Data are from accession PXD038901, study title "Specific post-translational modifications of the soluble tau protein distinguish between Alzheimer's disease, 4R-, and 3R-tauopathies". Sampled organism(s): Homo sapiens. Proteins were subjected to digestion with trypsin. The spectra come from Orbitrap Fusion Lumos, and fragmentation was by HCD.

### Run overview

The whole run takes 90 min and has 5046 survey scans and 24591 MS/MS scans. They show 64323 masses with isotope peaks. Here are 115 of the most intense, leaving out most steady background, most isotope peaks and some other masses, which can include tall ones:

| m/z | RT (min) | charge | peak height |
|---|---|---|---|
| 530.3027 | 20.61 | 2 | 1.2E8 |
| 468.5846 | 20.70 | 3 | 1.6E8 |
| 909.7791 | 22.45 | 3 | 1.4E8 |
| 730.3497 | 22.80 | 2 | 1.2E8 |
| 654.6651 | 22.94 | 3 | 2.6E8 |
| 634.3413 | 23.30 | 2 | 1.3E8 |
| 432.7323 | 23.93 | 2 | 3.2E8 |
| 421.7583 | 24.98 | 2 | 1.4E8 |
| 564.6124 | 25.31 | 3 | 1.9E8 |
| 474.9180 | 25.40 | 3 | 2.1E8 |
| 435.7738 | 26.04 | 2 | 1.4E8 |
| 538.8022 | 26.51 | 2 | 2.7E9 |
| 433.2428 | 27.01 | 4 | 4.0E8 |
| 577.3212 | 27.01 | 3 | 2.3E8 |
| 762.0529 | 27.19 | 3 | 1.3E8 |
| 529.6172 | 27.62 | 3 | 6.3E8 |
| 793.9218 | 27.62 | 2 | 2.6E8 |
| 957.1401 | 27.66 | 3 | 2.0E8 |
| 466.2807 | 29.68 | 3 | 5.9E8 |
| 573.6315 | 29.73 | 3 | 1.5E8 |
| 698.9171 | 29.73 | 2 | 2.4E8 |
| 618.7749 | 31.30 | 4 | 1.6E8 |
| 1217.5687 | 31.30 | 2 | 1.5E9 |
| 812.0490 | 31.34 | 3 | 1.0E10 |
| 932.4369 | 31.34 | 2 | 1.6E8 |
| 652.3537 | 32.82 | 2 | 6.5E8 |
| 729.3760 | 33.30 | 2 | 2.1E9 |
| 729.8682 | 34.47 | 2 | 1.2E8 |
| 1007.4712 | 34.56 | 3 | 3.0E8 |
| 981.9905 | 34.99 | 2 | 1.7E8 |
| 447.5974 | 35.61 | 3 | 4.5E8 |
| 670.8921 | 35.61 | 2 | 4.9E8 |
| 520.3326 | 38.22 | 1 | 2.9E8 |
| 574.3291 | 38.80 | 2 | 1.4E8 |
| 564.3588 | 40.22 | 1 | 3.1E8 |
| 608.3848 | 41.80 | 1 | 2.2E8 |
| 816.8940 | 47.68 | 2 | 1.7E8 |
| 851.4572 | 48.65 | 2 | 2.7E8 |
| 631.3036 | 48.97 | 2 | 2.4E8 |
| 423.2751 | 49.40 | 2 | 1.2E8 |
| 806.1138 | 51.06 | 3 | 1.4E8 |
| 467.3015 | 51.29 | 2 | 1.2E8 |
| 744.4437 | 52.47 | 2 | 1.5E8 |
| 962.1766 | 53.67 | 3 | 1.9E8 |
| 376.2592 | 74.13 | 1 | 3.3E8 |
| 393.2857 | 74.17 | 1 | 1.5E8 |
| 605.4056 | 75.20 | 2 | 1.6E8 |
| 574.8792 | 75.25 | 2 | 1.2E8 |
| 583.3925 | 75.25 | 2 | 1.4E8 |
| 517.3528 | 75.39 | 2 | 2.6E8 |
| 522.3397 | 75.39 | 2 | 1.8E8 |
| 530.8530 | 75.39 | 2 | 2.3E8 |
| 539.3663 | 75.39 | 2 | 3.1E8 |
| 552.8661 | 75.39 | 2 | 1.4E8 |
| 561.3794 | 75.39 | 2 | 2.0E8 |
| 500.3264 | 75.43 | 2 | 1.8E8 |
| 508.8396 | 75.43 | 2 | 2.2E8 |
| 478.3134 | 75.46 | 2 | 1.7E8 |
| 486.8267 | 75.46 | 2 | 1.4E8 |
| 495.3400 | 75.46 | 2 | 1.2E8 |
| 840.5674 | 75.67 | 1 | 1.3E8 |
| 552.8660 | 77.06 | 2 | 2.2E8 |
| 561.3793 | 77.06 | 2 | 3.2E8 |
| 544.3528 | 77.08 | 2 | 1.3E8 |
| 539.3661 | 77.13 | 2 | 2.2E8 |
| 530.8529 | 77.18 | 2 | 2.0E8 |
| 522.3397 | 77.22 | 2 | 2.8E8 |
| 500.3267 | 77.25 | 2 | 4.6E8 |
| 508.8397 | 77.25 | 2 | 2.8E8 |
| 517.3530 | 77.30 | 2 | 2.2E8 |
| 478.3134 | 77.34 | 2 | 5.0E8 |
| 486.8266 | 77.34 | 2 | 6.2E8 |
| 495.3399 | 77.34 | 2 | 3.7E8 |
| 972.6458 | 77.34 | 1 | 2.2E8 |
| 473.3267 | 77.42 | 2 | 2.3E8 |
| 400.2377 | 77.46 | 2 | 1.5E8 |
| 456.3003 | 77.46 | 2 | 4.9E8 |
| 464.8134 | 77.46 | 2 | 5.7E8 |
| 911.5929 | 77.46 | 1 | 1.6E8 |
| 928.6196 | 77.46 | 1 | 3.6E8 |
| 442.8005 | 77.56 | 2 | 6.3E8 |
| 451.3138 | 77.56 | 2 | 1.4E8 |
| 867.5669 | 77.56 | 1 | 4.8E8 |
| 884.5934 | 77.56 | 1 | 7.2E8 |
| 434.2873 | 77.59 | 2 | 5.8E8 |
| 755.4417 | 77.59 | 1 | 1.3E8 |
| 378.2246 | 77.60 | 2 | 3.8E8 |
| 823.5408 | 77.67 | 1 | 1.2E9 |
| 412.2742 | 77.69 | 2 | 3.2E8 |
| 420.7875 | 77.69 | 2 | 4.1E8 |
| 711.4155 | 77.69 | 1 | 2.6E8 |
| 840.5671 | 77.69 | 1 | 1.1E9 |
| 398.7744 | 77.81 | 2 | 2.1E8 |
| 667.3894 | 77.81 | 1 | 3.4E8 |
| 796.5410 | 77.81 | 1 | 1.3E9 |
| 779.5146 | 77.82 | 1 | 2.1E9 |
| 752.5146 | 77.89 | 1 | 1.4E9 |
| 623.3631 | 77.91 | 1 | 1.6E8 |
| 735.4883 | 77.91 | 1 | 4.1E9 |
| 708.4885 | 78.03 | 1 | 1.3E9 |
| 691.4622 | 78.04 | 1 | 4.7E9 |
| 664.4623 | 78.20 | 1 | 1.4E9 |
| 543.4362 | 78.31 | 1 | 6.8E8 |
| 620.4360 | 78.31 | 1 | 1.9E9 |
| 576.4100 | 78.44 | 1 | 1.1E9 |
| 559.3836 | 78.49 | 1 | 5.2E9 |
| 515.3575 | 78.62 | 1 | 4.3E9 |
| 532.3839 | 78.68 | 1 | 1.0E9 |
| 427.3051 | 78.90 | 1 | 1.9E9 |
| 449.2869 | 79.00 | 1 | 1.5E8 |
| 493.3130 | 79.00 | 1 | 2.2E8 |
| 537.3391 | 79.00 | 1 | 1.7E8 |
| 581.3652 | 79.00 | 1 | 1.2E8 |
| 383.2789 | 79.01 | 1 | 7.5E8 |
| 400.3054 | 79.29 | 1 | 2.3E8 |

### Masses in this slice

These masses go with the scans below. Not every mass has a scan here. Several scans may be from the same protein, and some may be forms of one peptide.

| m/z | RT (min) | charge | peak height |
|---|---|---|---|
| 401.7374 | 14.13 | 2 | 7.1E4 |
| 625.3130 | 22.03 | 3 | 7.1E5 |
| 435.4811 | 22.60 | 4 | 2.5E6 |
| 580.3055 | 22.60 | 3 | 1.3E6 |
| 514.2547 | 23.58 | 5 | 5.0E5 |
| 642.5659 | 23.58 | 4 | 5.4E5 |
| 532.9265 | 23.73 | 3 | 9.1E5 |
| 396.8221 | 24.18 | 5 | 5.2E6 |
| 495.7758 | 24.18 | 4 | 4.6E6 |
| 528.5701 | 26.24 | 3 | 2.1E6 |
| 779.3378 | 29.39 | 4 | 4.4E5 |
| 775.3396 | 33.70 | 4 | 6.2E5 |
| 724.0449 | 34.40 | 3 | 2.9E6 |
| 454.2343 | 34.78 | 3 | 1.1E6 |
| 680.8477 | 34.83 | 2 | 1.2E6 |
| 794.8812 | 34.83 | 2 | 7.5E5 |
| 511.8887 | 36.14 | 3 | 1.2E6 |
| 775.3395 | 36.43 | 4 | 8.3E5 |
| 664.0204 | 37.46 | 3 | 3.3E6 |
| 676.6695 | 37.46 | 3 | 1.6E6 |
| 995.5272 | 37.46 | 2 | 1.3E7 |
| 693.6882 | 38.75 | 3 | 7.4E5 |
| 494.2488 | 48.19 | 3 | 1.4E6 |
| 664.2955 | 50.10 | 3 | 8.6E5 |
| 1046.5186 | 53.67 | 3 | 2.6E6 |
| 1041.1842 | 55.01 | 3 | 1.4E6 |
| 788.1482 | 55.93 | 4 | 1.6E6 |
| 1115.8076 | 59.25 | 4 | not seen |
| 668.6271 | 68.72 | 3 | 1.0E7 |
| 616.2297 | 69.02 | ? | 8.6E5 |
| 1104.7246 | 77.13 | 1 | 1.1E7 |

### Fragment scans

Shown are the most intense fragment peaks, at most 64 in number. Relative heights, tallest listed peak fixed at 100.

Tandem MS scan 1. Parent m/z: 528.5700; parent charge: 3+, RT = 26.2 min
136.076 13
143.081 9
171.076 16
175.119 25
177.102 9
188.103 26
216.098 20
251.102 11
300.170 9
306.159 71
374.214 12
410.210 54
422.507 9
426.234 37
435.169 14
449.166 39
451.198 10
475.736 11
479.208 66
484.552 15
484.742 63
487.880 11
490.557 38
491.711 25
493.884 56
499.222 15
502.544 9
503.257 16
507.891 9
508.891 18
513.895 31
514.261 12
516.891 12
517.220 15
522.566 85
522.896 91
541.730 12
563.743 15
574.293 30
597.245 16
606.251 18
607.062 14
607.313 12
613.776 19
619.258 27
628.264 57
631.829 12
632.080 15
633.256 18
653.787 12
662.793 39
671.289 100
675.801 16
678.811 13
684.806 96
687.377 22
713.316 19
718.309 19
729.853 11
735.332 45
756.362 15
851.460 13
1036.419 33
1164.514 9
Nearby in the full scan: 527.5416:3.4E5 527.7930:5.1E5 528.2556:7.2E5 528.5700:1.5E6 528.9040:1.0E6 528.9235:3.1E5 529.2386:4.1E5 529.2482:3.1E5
Best candidate: NTIEETGNLAEQAR with a calcium ion in place of two protons (+37.947 Da) (unlocalised) (confidence 90%)
Fragment annotation:
y(1) 175.119
a(2) 188.103
b(2) 216.098
y(3) 374.214
y(13) 3+ 490.557
y(4) 503.257
precursor-H2O 3+ 522.566
precursor-NH3 3+ 522.896
y(10) 2+ 563.743
y(5) 574.293
y(11)-H2O 2+ 619.258
y(11) 2+ 628.264
y(12)-H2O 2+ 675.801
y(12) 2+ 684.806
y(6) 687.377
y(13) 2+ 735.332

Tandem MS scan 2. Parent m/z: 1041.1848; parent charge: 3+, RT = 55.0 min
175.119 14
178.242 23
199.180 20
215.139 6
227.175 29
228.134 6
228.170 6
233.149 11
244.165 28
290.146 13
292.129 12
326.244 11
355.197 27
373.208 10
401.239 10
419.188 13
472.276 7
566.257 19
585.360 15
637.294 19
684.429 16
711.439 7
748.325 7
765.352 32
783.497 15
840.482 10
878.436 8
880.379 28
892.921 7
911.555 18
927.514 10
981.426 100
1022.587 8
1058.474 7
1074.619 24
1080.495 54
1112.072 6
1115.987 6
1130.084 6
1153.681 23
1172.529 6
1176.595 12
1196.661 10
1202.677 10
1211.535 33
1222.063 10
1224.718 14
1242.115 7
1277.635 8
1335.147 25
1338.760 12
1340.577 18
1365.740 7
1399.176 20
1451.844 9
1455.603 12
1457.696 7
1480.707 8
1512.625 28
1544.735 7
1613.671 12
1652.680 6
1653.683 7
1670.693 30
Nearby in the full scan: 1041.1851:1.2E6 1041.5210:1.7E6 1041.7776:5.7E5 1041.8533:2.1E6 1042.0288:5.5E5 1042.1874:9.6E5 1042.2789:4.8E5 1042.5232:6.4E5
Best candidate: VKLQELESLIANLGTGDEMVTDQAFEDR (confidence 99%)
Fragment annotation:
y(1) 175.119
internal LI-CO 199.180
internal LI 227.175
internal NL 228.134
b(2) 228.170
y(2) 290.146
y(3) 419.188
y(4) 566.257
y(5) 637.294
b(6) 711.439
y(6)-NH3 748.325
y(6) 765.352
b(7) 840.482
y(7) 880.379
b(8) 927.514
y(8) 981.426
b(9)-H2O 1022.587
y(9) 1080.495
b(10) 1153.681
y(10) 1211.535
b(11) 1224.718
b(12) 1338.760
y(11) 1340.577
b(13) 1451.844
y(12) 1455.603
y(13) 1512.625
y(14) 1613.671
y(15)-H2O 1652.680
y(15)-H2O 13C 1653.683
y(15) 1670.693

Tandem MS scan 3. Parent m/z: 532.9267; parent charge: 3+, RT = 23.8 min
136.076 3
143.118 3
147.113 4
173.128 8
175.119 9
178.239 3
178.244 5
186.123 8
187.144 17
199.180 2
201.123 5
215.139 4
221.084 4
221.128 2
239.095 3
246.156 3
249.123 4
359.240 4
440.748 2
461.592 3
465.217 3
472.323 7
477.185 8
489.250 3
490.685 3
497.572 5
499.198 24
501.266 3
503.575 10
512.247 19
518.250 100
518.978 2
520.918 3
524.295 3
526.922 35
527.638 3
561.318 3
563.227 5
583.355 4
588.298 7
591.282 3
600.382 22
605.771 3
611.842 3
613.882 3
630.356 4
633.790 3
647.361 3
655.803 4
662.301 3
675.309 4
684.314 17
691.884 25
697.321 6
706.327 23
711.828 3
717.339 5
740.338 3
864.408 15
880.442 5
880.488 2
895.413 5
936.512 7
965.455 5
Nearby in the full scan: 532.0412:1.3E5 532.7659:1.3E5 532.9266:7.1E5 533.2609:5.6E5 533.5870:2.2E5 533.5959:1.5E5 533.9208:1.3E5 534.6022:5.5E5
Best candidate: GKTEQQTADQLLAR and a calcium ion in place of two protons (+37.947 Da), position not fixed by the fragments (confidence 90%)
Fragment annotation:
y(1) 175.119
b(2) 186.123
y(2) 246.156
y(3) 359.240
y(4) 472.323
b(9)-NH3 2+ 490.685
b(9) 2+ 499.198
precursor-H2O 3+ 526.922
b(10) 2+ 563.227
y(5)-NH3 583.355
y(5) 600.382
y(11) 2+ 655.803
y(12)-H2O 2+ 697.321
y(12) 2+ 706.327
b(13) 2+ 711.828

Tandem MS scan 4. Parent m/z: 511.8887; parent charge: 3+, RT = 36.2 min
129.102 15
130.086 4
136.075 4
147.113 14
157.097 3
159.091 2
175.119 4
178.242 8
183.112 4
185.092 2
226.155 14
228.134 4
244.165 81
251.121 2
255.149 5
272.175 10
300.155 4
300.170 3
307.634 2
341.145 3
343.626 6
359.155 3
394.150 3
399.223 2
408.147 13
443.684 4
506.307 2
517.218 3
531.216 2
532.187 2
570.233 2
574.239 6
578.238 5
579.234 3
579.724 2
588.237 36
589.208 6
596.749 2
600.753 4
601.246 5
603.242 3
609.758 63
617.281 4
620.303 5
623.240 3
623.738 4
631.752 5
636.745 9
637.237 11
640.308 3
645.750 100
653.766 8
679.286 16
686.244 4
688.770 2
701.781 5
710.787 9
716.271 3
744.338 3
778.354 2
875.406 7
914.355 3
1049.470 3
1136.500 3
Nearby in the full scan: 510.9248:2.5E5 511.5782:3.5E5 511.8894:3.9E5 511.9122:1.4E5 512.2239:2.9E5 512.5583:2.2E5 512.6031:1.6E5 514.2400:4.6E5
Best candidate: LNTFGDEVFNDPK + a calcium ion in place of two protons (+37.947 Da) (site open) (confidence 90%)
Fragment annotation:
y(1)-H2O 129.102
y(1)-NH3 130.086
y(1) 147.113
y(2)-H2O 226.155
b(2) 228.134
y(2) 244.165
y(10) 2+ 603.242
y(5) 620.303
y(11) 2+ 653.766
b(6) 686.244
y(12)-H2O 2+ 701.781
y(12) 2+ 710.787
b(8) 914.355

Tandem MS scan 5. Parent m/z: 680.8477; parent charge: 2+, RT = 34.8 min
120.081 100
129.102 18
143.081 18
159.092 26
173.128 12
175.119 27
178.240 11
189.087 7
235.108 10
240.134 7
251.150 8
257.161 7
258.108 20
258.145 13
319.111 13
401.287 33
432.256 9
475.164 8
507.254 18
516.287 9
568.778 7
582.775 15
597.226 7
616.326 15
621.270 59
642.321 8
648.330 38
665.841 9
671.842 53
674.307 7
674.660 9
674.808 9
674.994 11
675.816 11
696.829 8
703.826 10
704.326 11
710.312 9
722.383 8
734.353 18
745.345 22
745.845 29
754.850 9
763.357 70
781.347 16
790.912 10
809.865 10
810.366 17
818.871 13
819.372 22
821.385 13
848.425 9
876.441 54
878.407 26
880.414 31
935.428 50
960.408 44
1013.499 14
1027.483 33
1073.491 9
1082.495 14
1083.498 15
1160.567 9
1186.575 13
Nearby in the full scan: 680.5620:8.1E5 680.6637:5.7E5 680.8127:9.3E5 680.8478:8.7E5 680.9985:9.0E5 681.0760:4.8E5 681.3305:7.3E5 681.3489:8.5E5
Best candidate: EAEREVMDLLR (confidence 99%)
Fragment annotation:
y(1) 175.119
y(3) 401.287
y(8) 2+ 516.287
y(10) 2+ 616.326
precursor-H2O 2+ 671.842
b(8) 960.408
b(9) 1073.491
b(10) 1186.575

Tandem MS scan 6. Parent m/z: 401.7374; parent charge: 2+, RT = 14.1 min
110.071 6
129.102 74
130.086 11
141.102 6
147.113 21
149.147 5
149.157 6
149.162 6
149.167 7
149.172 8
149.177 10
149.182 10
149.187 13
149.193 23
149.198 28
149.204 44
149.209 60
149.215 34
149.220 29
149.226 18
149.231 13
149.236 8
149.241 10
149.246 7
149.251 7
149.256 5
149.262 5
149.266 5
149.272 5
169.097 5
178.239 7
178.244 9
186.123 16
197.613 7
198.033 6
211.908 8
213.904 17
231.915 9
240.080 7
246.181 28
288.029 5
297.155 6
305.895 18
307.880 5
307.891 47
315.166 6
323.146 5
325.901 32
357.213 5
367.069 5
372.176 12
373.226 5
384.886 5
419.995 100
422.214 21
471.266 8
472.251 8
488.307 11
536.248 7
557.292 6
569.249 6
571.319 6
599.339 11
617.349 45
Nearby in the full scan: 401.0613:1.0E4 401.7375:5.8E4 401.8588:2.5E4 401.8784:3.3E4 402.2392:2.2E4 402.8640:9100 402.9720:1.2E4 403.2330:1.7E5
Best candidate: GKELEVK (confidence 99%)
Fragment annotation:
y(1)-H2O 129.102
y(1)-NH3 130.086
y(1) 147.113
b(2)-NH3 169.097
b(2) 186.123
y(2) 246.181
b(3)-H2O 297.155
b(3) 315.166
y(3)-H2O 357.213
y(6) 2+ 373.226
y(4) 488.307
b(5) 557.292
y(5)-H2O 599.339
y(5) 617.349

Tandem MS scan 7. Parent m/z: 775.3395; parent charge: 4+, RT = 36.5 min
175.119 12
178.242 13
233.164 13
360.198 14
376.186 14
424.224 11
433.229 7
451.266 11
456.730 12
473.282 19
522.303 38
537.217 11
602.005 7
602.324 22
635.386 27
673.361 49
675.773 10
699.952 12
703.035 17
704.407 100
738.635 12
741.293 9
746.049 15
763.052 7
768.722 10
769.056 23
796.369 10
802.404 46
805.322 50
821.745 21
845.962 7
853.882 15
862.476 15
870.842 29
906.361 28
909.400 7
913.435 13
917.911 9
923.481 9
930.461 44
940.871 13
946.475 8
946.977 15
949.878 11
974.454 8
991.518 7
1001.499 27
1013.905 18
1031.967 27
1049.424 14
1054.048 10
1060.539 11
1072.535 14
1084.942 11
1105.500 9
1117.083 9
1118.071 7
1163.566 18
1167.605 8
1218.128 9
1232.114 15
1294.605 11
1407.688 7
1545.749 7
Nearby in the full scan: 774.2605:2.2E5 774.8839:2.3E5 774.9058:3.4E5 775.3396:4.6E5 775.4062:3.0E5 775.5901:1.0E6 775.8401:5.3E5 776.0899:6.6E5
Best candidate: RKQDDADQDM[Oxidation]MMAGMASQAAQEAEINAR (confidence 50%) or RKQDDADQDMM[Oxidation]MAGMASQAAQEAEINAR (confidence 45%)
Fragment annotation (best match):
y(1) 175.119
y(3) 360.198
y(8)-H2O 2+ 456.730
y(4) 473.282
b(14) 3+ 537.217
y(5) 602.324
y(6) 673.361
b(11) 2+ 675.773
b(19) 3+ 699.952
b(12) 2+ 741.293
y(7) 802.404
b(14) 2+ 805.322
b(15) 2+ 870.842
b(16) 2+ 906.361
y(8)-NH3 913.435
y(8) 930.461
b(17)-H2O 2+ 940.871
b(17) 2+ 949.878
y(9) 1001.499
b(18) 2+ 1013.905
b(19) 2+ 1049.424
y(10) 1072.535
b(20) 2+ 1084.942

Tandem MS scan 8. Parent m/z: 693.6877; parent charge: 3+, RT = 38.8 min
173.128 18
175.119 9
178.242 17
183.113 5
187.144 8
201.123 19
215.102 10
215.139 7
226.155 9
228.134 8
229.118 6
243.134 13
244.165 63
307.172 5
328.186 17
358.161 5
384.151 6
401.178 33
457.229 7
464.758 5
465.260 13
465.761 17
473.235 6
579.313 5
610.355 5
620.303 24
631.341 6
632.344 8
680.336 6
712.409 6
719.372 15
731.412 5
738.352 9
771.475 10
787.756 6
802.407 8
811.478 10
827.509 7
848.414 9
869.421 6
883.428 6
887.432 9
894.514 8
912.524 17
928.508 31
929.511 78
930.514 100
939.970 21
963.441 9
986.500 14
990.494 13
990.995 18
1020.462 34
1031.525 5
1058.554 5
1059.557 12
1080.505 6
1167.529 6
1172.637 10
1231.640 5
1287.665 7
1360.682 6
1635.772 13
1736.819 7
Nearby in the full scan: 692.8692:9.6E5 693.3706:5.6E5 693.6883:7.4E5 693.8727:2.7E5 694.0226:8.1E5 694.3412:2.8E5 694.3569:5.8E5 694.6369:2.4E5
Compared with scan 4, the neutral mass is about 545.40 Da heavier. Shared peaks include that scan's y(2) and y(5). Moved by the same mass: that scan's b(6) to 1231.640 (b(11) here).
Best candidate: VTLNRLNTFGDEVFNDPK (confidence 99%)
Fragment annotation:
a(2) 173.128
b(2)-H2O 183.113
b(2) 201.123
y(2)-H2O 226.155
y(2) 244.165
y(4) 473.235
y(5) 620.303
y(6) 719.372
b(7) 811.478
y(7) 848.414
y(15) 2+ 883.428
b(8)-H2O 894.514
b(8) 912.524
y(16) 2+ 939.970
y(8) 963.441
y(17) 2+ 990.494
y(17) 2+ 13C 990.995
y(9) 1020.462
y(10) 1167.529
b(11) 1231.640
b(12) 1360.682

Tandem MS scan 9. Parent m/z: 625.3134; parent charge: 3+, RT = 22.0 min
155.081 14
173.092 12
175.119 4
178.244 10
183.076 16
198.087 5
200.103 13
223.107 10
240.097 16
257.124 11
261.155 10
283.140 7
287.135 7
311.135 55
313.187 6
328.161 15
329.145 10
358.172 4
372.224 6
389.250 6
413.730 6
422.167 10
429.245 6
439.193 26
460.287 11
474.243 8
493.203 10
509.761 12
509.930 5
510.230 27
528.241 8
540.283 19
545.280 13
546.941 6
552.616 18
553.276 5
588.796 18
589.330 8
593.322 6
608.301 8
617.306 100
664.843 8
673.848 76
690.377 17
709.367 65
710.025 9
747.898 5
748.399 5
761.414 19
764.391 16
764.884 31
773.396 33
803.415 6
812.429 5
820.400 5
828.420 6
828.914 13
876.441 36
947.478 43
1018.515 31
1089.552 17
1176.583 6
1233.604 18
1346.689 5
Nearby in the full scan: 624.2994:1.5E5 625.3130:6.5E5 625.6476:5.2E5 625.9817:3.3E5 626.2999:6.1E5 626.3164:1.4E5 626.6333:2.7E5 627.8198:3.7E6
Best candidate: EAQQALGSAAADATEAKNK (confidence 99%)
Fragment annotation:
a(2) 173.092
b(2)-H2O 183.076
internal AQ 200.103
internal QQ 257.124
y(2) 261.155
internal GSAA 287.135
b(3)-H2O 311.135
internal QAL 313.187
internal AQQ 328.161
b(3) 329.145
y(3)-NH3 372.224
y(3) 389.250
b(4)-H2O 439.193
y(4) 460.287
y(9) 2+ 474.243
y(10) 2+ 509.761
b(5)-H2O 510.230
b(5) 528.241
y(11) 2+ 545.280
y(12) 2+ 588.796
y(5) 589.330
y(13)-H2O 2+ 608.301
y(13) 2+ 617.306
y(14)-H2O 2+ 664.843
y(14) 2+ 673.848
y(6) 690.377
y(15) 2+ 709.367
y(7) 761.414
y(16)-H2O 2+ 764.391
y(16)-NH3 2+ 764.884
y(16) 2+ 773.396
y(17)-H2O 2+ 828.420
y(17)-NH3 2+ 828.914
y(8) 876.441
y(9) 947.478
y(10) 1018.515
y(11) 1089.552
y(12) 1176.583
y(13) 1233.604
y(14) 1346.689

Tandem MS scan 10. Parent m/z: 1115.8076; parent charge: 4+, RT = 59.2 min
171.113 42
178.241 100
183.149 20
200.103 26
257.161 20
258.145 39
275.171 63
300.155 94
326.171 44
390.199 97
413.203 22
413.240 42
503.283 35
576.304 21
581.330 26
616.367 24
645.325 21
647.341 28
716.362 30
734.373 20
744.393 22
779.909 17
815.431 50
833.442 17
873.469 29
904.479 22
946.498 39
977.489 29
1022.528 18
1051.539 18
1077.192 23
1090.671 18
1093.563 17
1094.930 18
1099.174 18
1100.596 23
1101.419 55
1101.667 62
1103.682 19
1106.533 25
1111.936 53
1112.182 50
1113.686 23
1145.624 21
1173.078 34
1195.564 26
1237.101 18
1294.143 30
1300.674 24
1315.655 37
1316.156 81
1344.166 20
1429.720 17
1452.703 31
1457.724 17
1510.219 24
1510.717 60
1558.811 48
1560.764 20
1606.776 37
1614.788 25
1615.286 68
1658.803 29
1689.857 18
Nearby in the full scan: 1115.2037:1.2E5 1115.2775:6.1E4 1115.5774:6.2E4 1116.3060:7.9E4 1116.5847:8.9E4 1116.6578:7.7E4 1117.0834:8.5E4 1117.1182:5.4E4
Best candidate: AVEIYASVAQLSPLDSETLENEANNIKMEAENLEQLIDQK (confidence 99%)
Fragment annotation:
b(2) 171.113
y(2)-H2O 257.161
y(2)-NH3 258.145
y(2) 275.171
b(3) 300.155
internal PLD 326.171
y(3) 390.199
internal SPLD 413.203
b(4) 413.240
y(4) 503.283
b(5) 576.304
y(5) 616.367
b(6) 647.341
b(7)-H2O 716.362
b(7) 734.373
b(8)-H2O 815.431
b(8) 833.442
y(7) 873.469
b(9) 904.479
y(9) 1100.596
b(11) 1145.624
y(21) 2+ 1237.101
y(11) 1300.674
y(23) 2+ 1344.166
y(12) 1429.720
y(13) 1560.764
y(28) 2+ 1614.788
y(28) 2+ 13C 1615.286

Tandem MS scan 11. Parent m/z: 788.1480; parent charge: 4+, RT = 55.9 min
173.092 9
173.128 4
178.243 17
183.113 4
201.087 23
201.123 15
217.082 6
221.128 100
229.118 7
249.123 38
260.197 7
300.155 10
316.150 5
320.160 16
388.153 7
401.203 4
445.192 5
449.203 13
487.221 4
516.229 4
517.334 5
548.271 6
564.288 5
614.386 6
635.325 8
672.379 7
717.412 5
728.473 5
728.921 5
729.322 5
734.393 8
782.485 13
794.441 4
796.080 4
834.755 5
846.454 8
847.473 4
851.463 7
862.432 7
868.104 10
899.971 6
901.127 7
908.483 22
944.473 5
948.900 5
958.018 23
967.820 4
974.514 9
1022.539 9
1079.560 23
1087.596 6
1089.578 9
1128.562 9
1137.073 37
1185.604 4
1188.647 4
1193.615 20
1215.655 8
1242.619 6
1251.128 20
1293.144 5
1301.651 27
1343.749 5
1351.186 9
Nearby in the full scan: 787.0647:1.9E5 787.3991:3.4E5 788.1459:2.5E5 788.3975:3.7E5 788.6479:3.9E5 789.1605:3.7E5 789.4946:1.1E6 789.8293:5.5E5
Best candidate: TFAEVTDLDNEVNNMLKQLQEAEKELK (confidence 99%)
Fragment annotation:
internal AE-CO 173.092
internal VT-CO 173.128
internal VT-H2O 183.113
internal AE 201.087
internal VT 201.123
internal TD 217.082
a(2) 221.128
internal EV 229.118
b(2) 249.123
y(2) 260.197
internal AEV 300.155
internal VTD 316.150
b(3) 320.160
internal AEVT 401.203
internal EVTD 445.192
b(4) 449.203
y(4) 517.334
b(5) 548.271
y(11) 2+ 672.379
y(6) 717.412
y(12) 2+ 728.921
y(13) 2+ 794.441
y(20) 3+ 796.080
y(7) 846.454
y(14) 2+ 851.463
y(22) 3+ 868.104
y(15)-NH3 2+ 899.971
y(23) 3+ 901.127
y(15) 2+ 908.483
y(16) 2+ 958.018
y(25) 3+ 967.820
y(8) 974.514
y(17) 2+ 1022.539
y(18) 2+ 1079.560
y(9) 1087.596
y(19)-NH3 2+ 1128.562
y(19) 2+ 1137.073
y(20) 2+ 1193.615
y(10) 1215.655
y(21)-NH3 2+ 1242.619
y(21) 2+ 1251.128
y(22)-NH3 2+ 1293.144
y(22) 2+ 1301.651
y(11) 1343.749
y(23) 2+ 1351.186

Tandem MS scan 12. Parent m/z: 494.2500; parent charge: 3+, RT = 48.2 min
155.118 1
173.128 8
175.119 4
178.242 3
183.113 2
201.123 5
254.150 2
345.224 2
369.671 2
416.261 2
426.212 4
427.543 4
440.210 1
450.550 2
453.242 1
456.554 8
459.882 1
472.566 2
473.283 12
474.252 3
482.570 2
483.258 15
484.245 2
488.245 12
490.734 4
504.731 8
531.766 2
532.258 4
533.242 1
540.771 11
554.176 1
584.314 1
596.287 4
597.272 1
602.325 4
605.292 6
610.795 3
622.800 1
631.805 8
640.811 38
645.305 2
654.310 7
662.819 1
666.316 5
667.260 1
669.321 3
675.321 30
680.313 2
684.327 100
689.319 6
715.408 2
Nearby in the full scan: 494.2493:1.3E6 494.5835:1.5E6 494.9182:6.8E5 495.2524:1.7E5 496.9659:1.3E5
Best candidate: LSAEDLVLEGAGLR plus a calcium ion in place of two protons (+37.947 Da), site not determined (confidence 90%)
Fragment annotation:
a(2) 173.128
y(1) 175.119
b(2)-H2O 183.113
b(2) 201.123
b(3)-H2O 254.150
y(3) 345.224
y(4) 416.261
y(12) 3+ 427.543
y(13) 3+ 456.554
y(5) 473.283
precursor-H2O 3+ 488.245
y(10)-H2O 2+ 531.766
y(10)-NH3 2+ 532.258
y(10) 2+ 540.771
b(5) 554.176
y(6)-H2O 584.314
y(11)-H2O 2+ 596.287
y(6) 602.325
y(11) 2+ 605.292
y(12)-H2O 2+ 631.805
y(12) 2+ 640.811
b(6) 667.260
y(13)-H2O 2+ 675.321
y(13) 2+ 684.327
y(7) 715.408

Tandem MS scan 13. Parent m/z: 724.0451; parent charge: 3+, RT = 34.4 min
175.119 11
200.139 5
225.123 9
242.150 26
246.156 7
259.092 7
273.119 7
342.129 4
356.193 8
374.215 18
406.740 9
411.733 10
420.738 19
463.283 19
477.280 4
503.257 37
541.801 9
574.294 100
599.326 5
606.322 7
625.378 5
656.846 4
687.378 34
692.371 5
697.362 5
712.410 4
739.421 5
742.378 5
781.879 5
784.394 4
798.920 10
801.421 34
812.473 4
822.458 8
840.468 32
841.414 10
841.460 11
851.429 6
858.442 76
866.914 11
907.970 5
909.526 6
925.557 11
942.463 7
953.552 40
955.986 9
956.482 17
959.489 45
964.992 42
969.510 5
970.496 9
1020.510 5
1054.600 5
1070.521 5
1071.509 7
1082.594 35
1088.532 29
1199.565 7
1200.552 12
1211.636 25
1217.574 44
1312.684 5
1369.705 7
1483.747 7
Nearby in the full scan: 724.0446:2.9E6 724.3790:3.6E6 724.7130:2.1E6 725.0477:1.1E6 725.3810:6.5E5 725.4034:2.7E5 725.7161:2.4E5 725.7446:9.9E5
Compared with scan 1, this peptide measures about 586.43 Da heavier. Shared peaks include scan 1's y(1), y(3), y(4), y(5) and y(6).
Best candidate: LQNIRNTIEETGNLAEQAR (confidence 99%)
Fragment annotation:
y(1) 175.119
b(2)-NH3 225.123
b(2) 242.150
y(2) 246.156
internal EE 259.092
internal TGN 273.119
b(3) 356.193
y(3) 374.215
b(7)-H2O 2+ 411.733
b(7) 2+ 420.738
b(8) 2+ 477.280
y(4) 503.257
b(9) 2+ 541.801
y(5) 574.294
b(10) 2+ 606.322
b(5) 625.378
b(11) 2+ 656.846
y(6) 687.378
b(6) 739.421
b(13) 2+ 742.378
y(7)-NH3 784.394
b(14) 2+ 798.920
y(7) 801.421
a(7) 812.473
b(7)-H2O 822.458
b(7) 840.468
y(8)-NH3 841.414
y(15) 2+ 851.429
y(8) 858.442
y(16) 2+ 907.970
a(8) 925.557
y(9)-NH3 942.463
b(8) 953.552
y(17)-H2O 2+ 955.986
y(17)-NH3 2+ 956.482
y(9) 959.489
y(17) 2+ 964.992
y(18)-NH3 2+ 1020.510
a(9) 1054.600
y(10)-H2O 1070.521
y(10)-NH3 1071.509
b(9) 1082.594
y(10) 1088.532
y(11)-H2O 1199.565
y(11)-NH3 1200.552
b(10) 1211.636
y(11) 1217.574
b(11) 1312.684
b(12) 1369.705
b(13) 1483.747

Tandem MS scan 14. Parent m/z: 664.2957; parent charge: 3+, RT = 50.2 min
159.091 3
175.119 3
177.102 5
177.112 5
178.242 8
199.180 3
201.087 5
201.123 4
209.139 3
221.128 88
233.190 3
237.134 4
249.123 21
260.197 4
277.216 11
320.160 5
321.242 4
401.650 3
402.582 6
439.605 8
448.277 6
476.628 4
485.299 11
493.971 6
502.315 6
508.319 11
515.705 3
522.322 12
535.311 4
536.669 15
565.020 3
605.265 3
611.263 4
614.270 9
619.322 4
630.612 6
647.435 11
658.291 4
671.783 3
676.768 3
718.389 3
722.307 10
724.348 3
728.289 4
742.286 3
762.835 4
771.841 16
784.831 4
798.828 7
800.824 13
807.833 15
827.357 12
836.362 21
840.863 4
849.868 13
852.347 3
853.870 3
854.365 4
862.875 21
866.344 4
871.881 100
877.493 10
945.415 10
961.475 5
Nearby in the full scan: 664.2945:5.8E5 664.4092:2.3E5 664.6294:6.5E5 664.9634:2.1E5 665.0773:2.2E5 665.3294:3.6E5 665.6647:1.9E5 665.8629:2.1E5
Compared with scan 11, the neutral mass is about 1158.70 Da lighter. The peaks in common include scan 11's b(2), b(3) and y(2). Moved by the same mass, divided by the ion's charge: scan 11's y(20) 2+ to 614.270 (y(10) 2+ here), y(21) 2+ to 671.783 (y(11) 2+ here), y(22) 2+ to 722.307 (y(12) 2+ here), y(23) 2+ to 771.841 (y(13) 2+ here).
Best candidate: TFAEVTDLDNEVNNMLK plus a calcium ion in place of two protons (+37.947 Da), site not determined (confidence 90%)
Fragment annotation:
internal AE 201.087
internal VT 201.123
a(2) 221.128
b(2) 249.123
y(2) 260.197
b(3) 320.160
y(10)-H2O 2+ 605.265
y(10) 2+ 614.270
y(5) 619.322
y(16) 3+ 630.612
precursor-H2O 3+ 658.291
y(11) 2+ 671.783
y(6) 718.389
y(12) 2+ 722.307
y(13)-H2O 2+ 762.835
y(13) 2+ 771.841
y(14)-H2O 2+ 827.357
y(14) 2+ 836.362
y(15)-H2O 2+ 862.875
y(15) 2+ 871.881
y(16) 2+ 945.415
y(8) 961.475

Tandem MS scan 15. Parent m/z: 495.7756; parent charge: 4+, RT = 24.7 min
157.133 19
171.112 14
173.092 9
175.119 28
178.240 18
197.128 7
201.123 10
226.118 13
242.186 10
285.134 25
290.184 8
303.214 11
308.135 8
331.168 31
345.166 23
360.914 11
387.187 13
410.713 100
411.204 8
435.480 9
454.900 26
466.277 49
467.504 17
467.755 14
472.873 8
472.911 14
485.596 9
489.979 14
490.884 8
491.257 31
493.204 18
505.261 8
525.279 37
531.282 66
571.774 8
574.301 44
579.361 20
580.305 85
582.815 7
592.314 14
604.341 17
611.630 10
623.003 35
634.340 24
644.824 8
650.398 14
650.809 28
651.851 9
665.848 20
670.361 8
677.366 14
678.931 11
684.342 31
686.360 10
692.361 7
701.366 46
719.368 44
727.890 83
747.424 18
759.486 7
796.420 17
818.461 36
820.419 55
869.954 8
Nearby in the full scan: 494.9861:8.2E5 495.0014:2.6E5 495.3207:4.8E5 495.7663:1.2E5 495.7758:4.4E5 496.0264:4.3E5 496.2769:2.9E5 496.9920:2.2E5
Best candidate: LKFHTSRPESFAIYKR (confidence 99%)
Fragment annotation:
y(1) 175.119
b(2) 242.186
internal FH 285.134
y(4) 2+ 290.184
y(2) 303.214
y(14) 4+ 435.480
y(3) 466.277
y(15) 4+ 467.504
y(15) 4+ 13C 467.755
y(12) 3+ 485.596
y(13) 3+ 531.282
y(4) 579.361
y(14) 3+ 580.305
b(10) 2+ 592.314
y(15) 3+ 623.003
y(5) 650.398
b(11) 2+ 665.848
y(11) 2+ 677.366
b(12)-H2O 2+ 692.361
b(12) 2+ 701.366
y(12) 2+ 727.890
y(13) 2+ 796.420
y(14) 2+ 869.954

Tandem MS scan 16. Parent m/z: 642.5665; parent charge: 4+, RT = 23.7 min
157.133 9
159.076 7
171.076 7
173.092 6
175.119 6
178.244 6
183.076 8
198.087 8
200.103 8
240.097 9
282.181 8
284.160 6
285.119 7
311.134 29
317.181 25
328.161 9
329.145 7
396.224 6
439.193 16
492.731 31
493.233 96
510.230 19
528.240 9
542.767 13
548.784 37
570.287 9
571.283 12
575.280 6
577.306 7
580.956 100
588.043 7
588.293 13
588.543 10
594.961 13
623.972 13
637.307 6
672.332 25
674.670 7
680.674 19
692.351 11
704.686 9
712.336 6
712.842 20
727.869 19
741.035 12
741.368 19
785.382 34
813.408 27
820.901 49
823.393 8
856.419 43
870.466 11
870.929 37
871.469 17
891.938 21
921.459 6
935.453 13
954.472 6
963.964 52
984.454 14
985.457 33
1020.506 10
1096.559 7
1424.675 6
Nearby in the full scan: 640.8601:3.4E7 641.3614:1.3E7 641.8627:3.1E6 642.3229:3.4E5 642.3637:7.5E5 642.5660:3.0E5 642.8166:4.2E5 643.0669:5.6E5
Against scan 9, this peptide measures about 693.32 Da heavier. Recurring here: that scan's b(3) and b(5). Moved by the same mass, divided by the ion's charge: scan 9's y(2) to 954.472 (y(8) here), y(9) 2+ to 820.901 (y(15) 2+ here), y(11) 2+ to 891.938 (y(17) 2+ here), y(12) 2+ to 935.453 (y(18) 2+ here), y(14) 2+ to 1020.506 (y(20) 2+ here).
Best candidate: EAQQALGSAAADATEAKNKAHEAER (confidence 99%)
Fragment annotation:
internal SA 159.076
a(2) 173.092
y(1) 175.119
b(2)-H2O 183.076
internal AQ 200.103
b(3)-H2O 311.134
internal AQQ 328.161
b(3) 329.145
b(4)-H2O 439.193
b(5)-H2O 510.230
b(5) 528.240
y(16) 3+ 571.283
y(10) 2+ 577.306
y(17) 3+ 594.961
y(18) 3+ 623.972
y(20) 3+ 680.674
y(12) 2+ 692.351
y(6) 712.336
y(13) 2+ 727.869
b(8) 785.382
y(24) 3+ 813.408
y(15) 2+ 820.901
b(9) 856.419
y(17) 2+ 891.938
y(18) 2+ 935.453
y(8) 954.472
y(20) 2+ 1020.506

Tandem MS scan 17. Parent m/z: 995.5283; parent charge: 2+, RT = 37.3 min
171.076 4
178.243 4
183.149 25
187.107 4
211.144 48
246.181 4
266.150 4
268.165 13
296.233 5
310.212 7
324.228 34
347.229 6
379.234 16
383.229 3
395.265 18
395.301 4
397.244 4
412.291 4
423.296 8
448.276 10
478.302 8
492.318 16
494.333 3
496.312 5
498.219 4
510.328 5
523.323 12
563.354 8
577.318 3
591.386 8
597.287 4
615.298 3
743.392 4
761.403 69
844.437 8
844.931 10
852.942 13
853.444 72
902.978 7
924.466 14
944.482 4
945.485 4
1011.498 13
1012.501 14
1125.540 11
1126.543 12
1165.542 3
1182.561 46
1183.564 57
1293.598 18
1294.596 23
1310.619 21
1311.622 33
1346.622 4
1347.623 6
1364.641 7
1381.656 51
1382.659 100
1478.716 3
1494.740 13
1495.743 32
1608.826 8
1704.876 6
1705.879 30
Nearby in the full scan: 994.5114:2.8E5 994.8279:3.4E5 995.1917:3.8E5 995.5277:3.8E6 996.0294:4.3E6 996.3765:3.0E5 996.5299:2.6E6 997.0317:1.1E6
Best candidate: VSVPLIAQGNSYPSETTVK (confidence 99%)
Fragment annotation:
b(2) 187.107
y(2) 246.181
b(3)-H2O 268.165
internal VPL 310.212
internal PLI 324.228
y(3) 347.229
b(4) 383.229
internal PLIA 395.265
internal SVPL 397.244
internal VPLI 423.296
y(4) 448.276
b(5)-H2O 478.302
b(5) 496.312
internal PLIAQ 523.323
y(5) 577.318
b(6)-H2O 591.386
internal PSETTV 615.298
y(7)-H2O 743.392
y(7) 761.403
y(16)-NH3 2+ 844.437
y(16)-NH3 2+ 13C 844.931
y(16) 2+ 852.942
y(8) 924.466
y(9) 1011.498
y(9) 13C 1012.501
y(10) 1125.540
y(10) 13C 1126.543
y(11)-NH3 1165.542
y(11) 1182.561
y(11) 13C 1183.564
y(12)-NH3 1293.598
y(12)-NH3 13C 1294.596
y(12) 1310.619
y(12) 13C 1311.622
y(13)-NH3 1364.641
y(13) 1381.656
y(14) 1494.740
y(16) 1704.876

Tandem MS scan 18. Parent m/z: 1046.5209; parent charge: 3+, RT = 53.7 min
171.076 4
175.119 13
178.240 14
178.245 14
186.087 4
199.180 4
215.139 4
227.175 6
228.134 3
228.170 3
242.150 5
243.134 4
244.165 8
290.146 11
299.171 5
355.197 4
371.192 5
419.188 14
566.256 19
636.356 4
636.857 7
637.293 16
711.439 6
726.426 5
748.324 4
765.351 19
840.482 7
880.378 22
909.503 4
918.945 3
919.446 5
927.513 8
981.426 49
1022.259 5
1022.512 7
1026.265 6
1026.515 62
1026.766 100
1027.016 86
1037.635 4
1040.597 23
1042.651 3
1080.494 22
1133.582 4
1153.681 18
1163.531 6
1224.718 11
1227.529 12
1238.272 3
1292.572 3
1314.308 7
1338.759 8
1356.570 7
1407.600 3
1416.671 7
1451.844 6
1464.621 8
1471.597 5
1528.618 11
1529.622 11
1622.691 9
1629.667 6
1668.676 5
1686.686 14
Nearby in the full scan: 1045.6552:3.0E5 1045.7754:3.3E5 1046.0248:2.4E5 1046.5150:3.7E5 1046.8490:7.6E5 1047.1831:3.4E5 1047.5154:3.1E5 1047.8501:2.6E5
Relative to scan 2, this peptide measures about 16.01 Da heavier. Recurring here: scan 2's y(2), y(3), y(4), y(5), y(6), y(7), y(8) and y(9). Moved by the same mass: that scan's y(10) to 1227.529, y(11) to 1356.570, y(12) to 1471.597, y(13) to 1528.618, y(14) to 1629.667.
Best candidate: VKLQELESLIANLGTGDEM[Oxidation]VTDQAFEDR (confidence 90%)
Fragment annotation:
y(1) 175.119
internal AN 186.087
internal LI-CO 199.180
internal EL-CO 215.139
internal LI 227.175
internal NL 228.134
b(2) 228.170
internal LQ 242.150
internal EL 243.134
y(2) 290.146
internal IAN 299.171
internal LQE 371.192
y(3) 419.188
y(4) 566.256
y(5) 637.293
b(6) 711.439
b(13) 2+ 726.426
y(6)-NH3 748.324
y(6) 765.351
b(7) 840.482
y(7) 880.378
b(8)-H2O 909.503
b(8) 927.513
y(8) 981.426
b(9) 1040.597
y(9) 1080.494
b(10) 1153.681
y(10)-CH4SO 1163.531
b(11) 1224.718
y(10) 1227.529
y(11)-CH4SO 1292.572
b(12) 1338.759
y(11) 1356.570
y(12)-CH4SO 1407.600
b(13) 1451.844
y(13)-CH4SO 1464.621
y(12) 1471.597
y(13) 1528.618
y(13) 13C 1529.622
y(15)-CH4SO 1622.691
y(14) 1629.667
y(15)-H2O 1668.676
y(15) 1686.686

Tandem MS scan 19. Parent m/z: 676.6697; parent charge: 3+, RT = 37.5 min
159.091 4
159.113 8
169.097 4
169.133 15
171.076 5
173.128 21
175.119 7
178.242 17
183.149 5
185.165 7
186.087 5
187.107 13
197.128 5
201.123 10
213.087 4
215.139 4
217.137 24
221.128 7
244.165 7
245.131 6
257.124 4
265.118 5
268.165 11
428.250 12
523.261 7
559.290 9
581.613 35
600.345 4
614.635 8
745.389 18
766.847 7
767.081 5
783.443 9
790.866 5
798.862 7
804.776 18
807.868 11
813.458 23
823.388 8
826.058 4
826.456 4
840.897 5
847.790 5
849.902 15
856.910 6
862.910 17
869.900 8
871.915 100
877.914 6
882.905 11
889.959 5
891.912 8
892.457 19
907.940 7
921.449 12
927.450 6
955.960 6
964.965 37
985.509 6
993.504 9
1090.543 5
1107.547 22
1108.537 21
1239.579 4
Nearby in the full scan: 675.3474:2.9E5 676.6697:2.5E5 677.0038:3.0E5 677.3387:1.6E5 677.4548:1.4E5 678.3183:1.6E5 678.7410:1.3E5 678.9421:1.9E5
Best candidate: VSVPLIAQGNSYPSETTVK with a calcium ion in place of two protons (+37.947 Da) (unlocalised) (confidence 40%)
Fragment annotation:
a(2) 159.113
b(2)-H2O 169.097
b(2) 187.107
internal AQG 257.124
b(3)-H2O 268.165
y(16) 3+ 581.613
y(17) 3+ 614.635
y(14) 2+ 766.847
y(15) 2+ 823.388
y(16)-H2O 2+ 862.910
y(16) 2+ 871.915
y(17) 2+ 921.449
y(18)-H2O 2+ 955.960
y(18) 2+ 964.965

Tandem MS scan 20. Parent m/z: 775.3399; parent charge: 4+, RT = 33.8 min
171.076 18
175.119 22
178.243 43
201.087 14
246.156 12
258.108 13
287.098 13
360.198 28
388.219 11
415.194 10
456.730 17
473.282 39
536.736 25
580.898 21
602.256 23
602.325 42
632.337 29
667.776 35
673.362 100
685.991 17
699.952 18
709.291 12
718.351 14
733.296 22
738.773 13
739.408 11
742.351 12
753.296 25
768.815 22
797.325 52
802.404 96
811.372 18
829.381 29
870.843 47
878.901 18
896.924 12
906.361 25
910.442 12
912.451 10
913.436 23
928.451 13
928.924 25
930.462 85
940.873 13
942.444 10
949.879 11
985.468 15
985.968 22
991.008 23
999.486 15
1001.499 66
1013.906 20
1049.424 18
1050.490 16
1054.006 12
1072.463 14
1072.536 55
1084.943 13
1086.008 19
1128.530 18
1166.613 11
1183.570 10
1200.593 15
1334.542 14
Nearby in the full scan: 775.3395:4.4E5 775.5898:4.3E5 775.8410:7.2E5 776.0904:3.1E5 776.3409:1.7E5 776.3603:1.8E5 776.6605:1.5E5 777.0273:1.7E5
Best candidate: RKQDDADQDMMMAGM[Oxidation]ASQAAQEAEINAR (confidence 99%)
Fragment annotation:
y(1) 175.119
internal EA 201.087
y(2) 246.156
internal QE 258.108
y(3) 360.198
b(7) 2+ 415.194
y(8)-H2O 2+ 456.730
y(4) 473.282
b(9) 2+ 536.736
b(15) 3+ 580.898
b(10) 2+ 602.256
y(5) 602.325
b(11) 2+ 667.776
y(6) 673.362
b(19) 3+ 699.952
b(12) 2+ 733.296
b(13) 2+ 768.815
b(14) 2+ 797.325
y(7) 802.404
b(7)-H2O 811.372
b(7) 829.381
b(15) 2+ 870.843
b(16) 2+ 906.361
y(8)-H2O 912.451
y(8)-NH3 913.436
y(8) 930.462
b(17)-H2O 2+ 940.873
b(17) 2+ 949.879
y(9) 1001.499
b(18) 2+ 1013.906
b(19) 2+ 1049.424
b(9) 1072.463
y(10) 1072.536
b(20) 2+ 1084.943
y(11)-NH3 1183.570
y(11) 1200.593
b(11) 1334.542

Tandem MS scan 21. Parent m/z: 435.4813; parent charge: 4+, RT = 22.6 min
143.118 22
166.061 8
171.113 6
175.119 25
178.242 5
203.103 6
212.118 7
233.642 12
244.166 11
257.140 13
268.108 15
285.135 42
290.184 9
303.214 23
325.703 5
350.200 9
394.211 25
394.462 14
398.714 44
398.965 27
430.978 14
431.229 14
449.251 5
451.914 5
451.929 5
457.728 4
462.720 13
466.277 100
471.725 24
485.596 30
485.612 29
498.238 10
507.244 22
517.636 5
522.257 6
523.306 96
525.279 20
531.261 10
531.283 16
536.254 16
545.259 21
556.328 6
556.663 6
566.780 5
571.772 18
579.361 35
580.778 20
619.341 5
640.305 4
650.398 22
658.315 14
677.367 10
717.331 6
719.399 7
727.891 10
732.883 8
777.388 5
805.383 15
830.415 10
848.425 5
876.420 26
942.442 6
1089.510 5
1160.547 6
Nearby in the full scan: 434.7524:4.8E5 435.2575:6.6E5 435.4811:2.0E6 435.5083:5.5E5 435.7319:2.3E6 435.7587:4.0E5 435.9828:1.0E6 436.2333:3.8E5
Against scan 15, this peptide measures about 241.18 Da lighter. Recurring here: that scan's y(3), y(4), y(4) 2+, y(5), y(11) 2+, y(12) 2+, y(12) 3+ and y(13) 3+. Shifted by that mass, divided by the ion's charge: scan 15's b(10) 2+ to 471.725 (b(8) 2+ here), b(11) 2+ to 545.259 (b(9) 2+ here), b(12) 2+ to 580.778 (b(10) 2+ here).
Best candidate: FHTSRPESFAIYKR (confidence 99%)
Fragment annotation:
y(1) 175.119
y(3) 2+ 233.642
a(2) 257.140
b(2) 285.135
y(4) 2+ 290.184
y(2) 303.214
y(5) 2+ 325.703
y(13) 4+ 398.714
y(13) 4+ 13C 398.965
precursor-H2O 4+ 430.978
precursor-NH3 4+ 431.229
y(3)-NH3 449.251
y(11) 3+ 451.914
b(8)-H2O 2+ 462.720
y(3) 466.277
b(8) 2+ 471.725
y(12) 3+ 485.596
y(13) 3+ 531.283
b(9)-H2O 2+ 536.254
b(9) 2+ 545.259
b(10)-H2O 2+ 571.772
y(4) 579.361
b(10) 2+ 580.778
y(5) 650.398
y(11) 2+ 677.367
y(12) 2+ 727.891
b(8) 942.442
b(9) 1089.510
b(10) 1160.547

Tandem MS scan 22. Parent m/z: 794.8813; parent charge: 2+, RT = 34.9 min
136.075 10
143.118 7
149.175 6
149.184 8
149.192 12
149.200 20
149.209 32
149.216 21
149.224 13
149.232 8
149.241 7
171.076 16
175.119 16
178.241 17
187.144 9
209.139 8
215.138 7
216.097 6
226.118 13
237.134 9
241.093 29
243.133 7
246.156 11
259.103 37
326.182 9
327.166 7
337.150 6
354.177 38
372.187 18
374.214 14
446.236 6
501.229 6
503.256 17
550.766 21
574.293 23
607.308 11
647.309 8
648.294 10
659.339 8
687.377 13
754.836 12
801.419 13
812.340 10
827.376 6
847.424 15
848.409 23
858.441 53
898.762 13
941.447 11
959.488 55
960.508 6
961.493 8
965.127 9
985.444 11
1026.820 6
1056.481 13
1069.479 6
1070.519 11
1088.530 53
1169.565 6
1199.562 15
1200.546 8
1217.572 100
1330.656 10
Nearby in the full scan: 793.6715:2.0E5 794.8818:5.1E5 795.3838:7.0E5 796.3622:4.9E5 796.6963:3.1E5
Against scan 1, this peptide measures about 5.06 Da heavier. The peaks in common include that scan's y(1), y(3), y(4), y(5) and y(6).
Best candidate: [Carbamyl]-NTIEETGNLAEQAR (confidence 85%)
Fragment annotation:
y(1) 175.119
internal TI-CO 187.144
internal TI 215.138
b(2)-H2O 241.093
internal IE 243.133
y(2) 246.156
b(2) 259.103
b(3)-H2O 354.177
b(3) 372.187
y(3) 374.214
b(4) 501.229
y(4) 503.256
y(5) 574.293
y(6) 687.377
y(7) 801.419
y(8) 858.441
y(9) 959.488
b(10)-NH3 1069.479
y(10)-H2O 1070.519
y(10) 1088.530
y(11)-H2O 1199.562
y(11)-NH3 1200.546
y(11) 1217.572
y(12) 1330.656

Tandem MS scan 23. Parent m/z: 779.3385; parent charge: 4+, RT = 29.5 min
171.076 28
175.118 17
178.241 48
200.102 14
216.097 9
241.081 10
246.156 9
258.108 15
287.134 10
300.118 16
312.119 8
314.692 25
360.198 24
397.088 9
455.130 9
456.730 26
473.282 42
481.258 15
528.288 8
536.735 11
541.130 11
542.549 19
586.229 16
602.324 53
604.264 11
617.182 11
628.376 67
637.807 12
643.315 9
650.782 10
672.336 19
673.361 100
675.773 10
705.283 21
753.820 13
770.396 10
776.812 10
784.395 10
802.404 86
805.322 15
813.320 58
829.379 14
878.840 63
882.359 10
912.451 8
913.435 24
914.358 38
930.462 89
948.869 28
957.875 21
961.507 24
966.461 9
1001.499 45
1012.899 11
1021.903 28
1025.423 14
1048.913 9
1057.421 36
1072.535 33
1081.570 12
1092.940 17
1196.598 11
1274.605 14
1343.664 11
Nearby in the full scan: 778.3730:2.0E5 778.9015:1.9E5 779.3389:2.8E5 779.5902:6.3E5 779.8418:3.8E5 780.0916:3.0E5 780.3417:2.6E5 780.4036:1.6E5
Best candidate: RKQDDADQDM[Oxidation]MMAGM[Oxidation]ASQAAQEAEINAR (confidence 40%) or RKQDDADQDMM[Oxidation]MAGM[Oxidation]ASQAAQEAEINAR (confidence 40%) or RKQDDADQDM[Oxidation]MM[Oxidation]AGMASQAAQEAEINAR (confidence 5%) or RKQDDADQDMM[Oxidation]M[Oxidation]AGMASQAAQEAEINAR (confidence 5%)
Fragment annotation (best match):
y(1) 175.118
internal QA 200.102
internal SQ 216.097
y(2) 246.156
internal QE 258.108
internal ASQ 287.134
y(3) 360.198
y(8)-H2O 2+ 456.730
y(4) 473.282
b(4) 528.288
b(9) 2+ 536.735
b(15) 3+ 586.229
y(5) 602.324
b(5) 643.315
y(6) 673.361
b(11) 2+ 675.773
b(19) 3+ 705.283
b(13) 2+ 776.812
y(7)-H2O 784.395
y(7) 802.404
b(14) 2+ 805.322
b(7) 829.379
b(15) 2+ 878.840
y(8)-H2O 912.451
y(8)-NH3 913.435
b(16) 2+ 914.358
y(8) 930.462
b(17)-H2O 2+ 948.869
b(17) 2+ 957.875
y(9) 1001.499
b(18)-H2O 2+ 1012.899
b(18) 2+ 1021.903
b(19)-NH3 2+ 1048.913
b(19) 2+ 1057.421
y(10) 1072.535
b(20) 2+ 1092.940

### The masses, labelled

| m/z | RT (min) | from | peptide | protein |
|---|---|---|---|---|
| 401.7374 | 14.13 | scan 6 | GKELEVK | LAMC1 (or a close relative) |
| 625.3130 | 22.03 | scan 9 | EAQQALGSAAADATEAKNK | LAMC1 |
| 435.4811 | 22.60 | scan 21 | FHTSRPESFAIYKR | LAMC1 (or a close relative) |
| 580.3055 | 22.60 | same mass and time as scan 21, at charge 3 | FHTSRPESFAIYKR | LAMC1 (or a close relative) |
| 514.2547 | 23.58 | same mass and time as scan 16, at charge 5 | EAQQALGSAAADATEAKNKAHEAER | LAMC1 |
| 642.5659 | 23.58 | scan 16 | EAQQALGSAAADATEAKNKAHEAER | LAMC1 |
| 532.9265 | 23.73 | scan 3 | GKTEQQTADQLLAR with a calcium ion in place of two protons (+37.947 Da); the site is not settled | LAMC1 |
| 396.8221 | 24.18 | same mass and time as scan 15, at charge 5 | LKFHTSRPESFAIYKR | LAMC1 (or a close relative) |
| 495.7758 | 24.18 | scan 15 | LKFHTSRPESFAIYKR | LAMC1 (or a close relative) |
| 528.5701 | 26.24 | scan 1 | NTIEETGNLAEQAR plus a calcium ion in place of two protons (+37.947 Da), site not determined | LAMC1 |
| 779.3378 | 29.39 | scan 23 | RKQDDADQDM[Oxidation]MMAGM[Oxidation]ASQAAQEAEINAR (site uncertain) | LAMC1 |
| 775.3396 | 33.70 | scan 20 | RKQDDADQDMMMAGM[Oxidation]ASQAAQEAEINAR | LAMC1 |
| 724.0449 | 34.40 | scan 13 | LQNIRNTIEETGNLAEQAR | LAMC1 |
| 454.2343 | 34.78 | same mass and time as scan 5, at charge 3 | EAEREVMDLLR | LAMC1 |
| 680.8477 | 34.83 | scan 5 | EAEREVMDLLR | LAMC1 |
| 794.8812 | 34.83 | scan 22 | [Carbamyl]-NTIEETGNLAEQAR | LAMC1 |
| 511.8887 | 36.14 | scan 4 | LNTFGDEVFNDPK plus a calcium ion in place of two protons (+37.947 Da), site not determined | LAMC1 |
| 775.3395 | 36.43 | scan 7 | RKQDDADQDM[Oxidation]MMAGMASQAAQEAEINAR (site uncertain) | LAMC1 |
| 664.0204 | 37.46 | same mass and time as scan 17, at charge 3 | VSVPLIAQGNSYPSETTVK | LAMC1 |
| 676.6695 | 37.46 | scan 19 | VSVPLIAQGNSYPSETTVK, carrying a calcium ion in place of two protons (+37.947 Da) at an undetermined site (only a guess) | LAMC1, if the peptide is right |
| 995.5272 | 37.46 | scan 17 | VSVPLIAQGNSYPSETTVK | LAMC1 |
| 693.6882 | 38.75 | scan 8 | VTLNRLNTFGDEVFNDPK | LAMC1 |
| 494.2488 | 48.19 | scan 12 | LSAEDLVLEGAGLR and a calcium ion in place of two protons (+37.947 Da), position not fixed by the fragments | LAMC1 |
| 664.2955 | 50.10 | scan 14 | TFAEVTDLDNEVNNMLK and a calcium ion in place of two protons (+37.947 Da), position not fixed by the fragments | LAMC1 |
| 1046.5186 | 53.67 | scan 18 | VKLQELESLIANLGTGDEM[Oxidation]VTDQAFEDR | LAMC1 |
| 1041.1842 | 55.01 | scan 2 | VKLQELESLIANLGTGDEMVTDQAFEDR | LAMC1 |
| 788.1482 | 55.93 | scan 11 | TFAEVTDLDNEVNNMLKQLQEAEKELK | LAMC1 |
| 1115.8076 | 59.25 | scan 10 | AVEIYASVAQLSPLDSETLENEANNIKMEAENLEQLIDQK | LAMC1 |
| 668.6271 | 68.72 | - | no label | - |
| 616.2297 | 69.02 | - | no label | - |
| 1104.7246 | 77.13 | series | likely a PEG-type polymer or detergent, in a series 44.026 Da apart in neutral mass | - |

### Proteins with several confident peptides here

- Scans 1, 2, 3, 4, 5, 6, 7, 8, 9, 10, 11, 12, 13, 14, 15, 16, 17, 18, 20, 21, 22 and 23: 18 peptides of Laminin subunit gamma-1 (LAMC1, P11047). These scans cover residues 150-165, 251-268, 590-622, 1047-1074, 1077-1087, 1117-1135, 1264-1303, 1316-1322, 1328-1341, 1407-1431 and 1450-1504 of its 1609 residues. 3 of the peptides could also come from a close relative. Scan 19 may belong here too.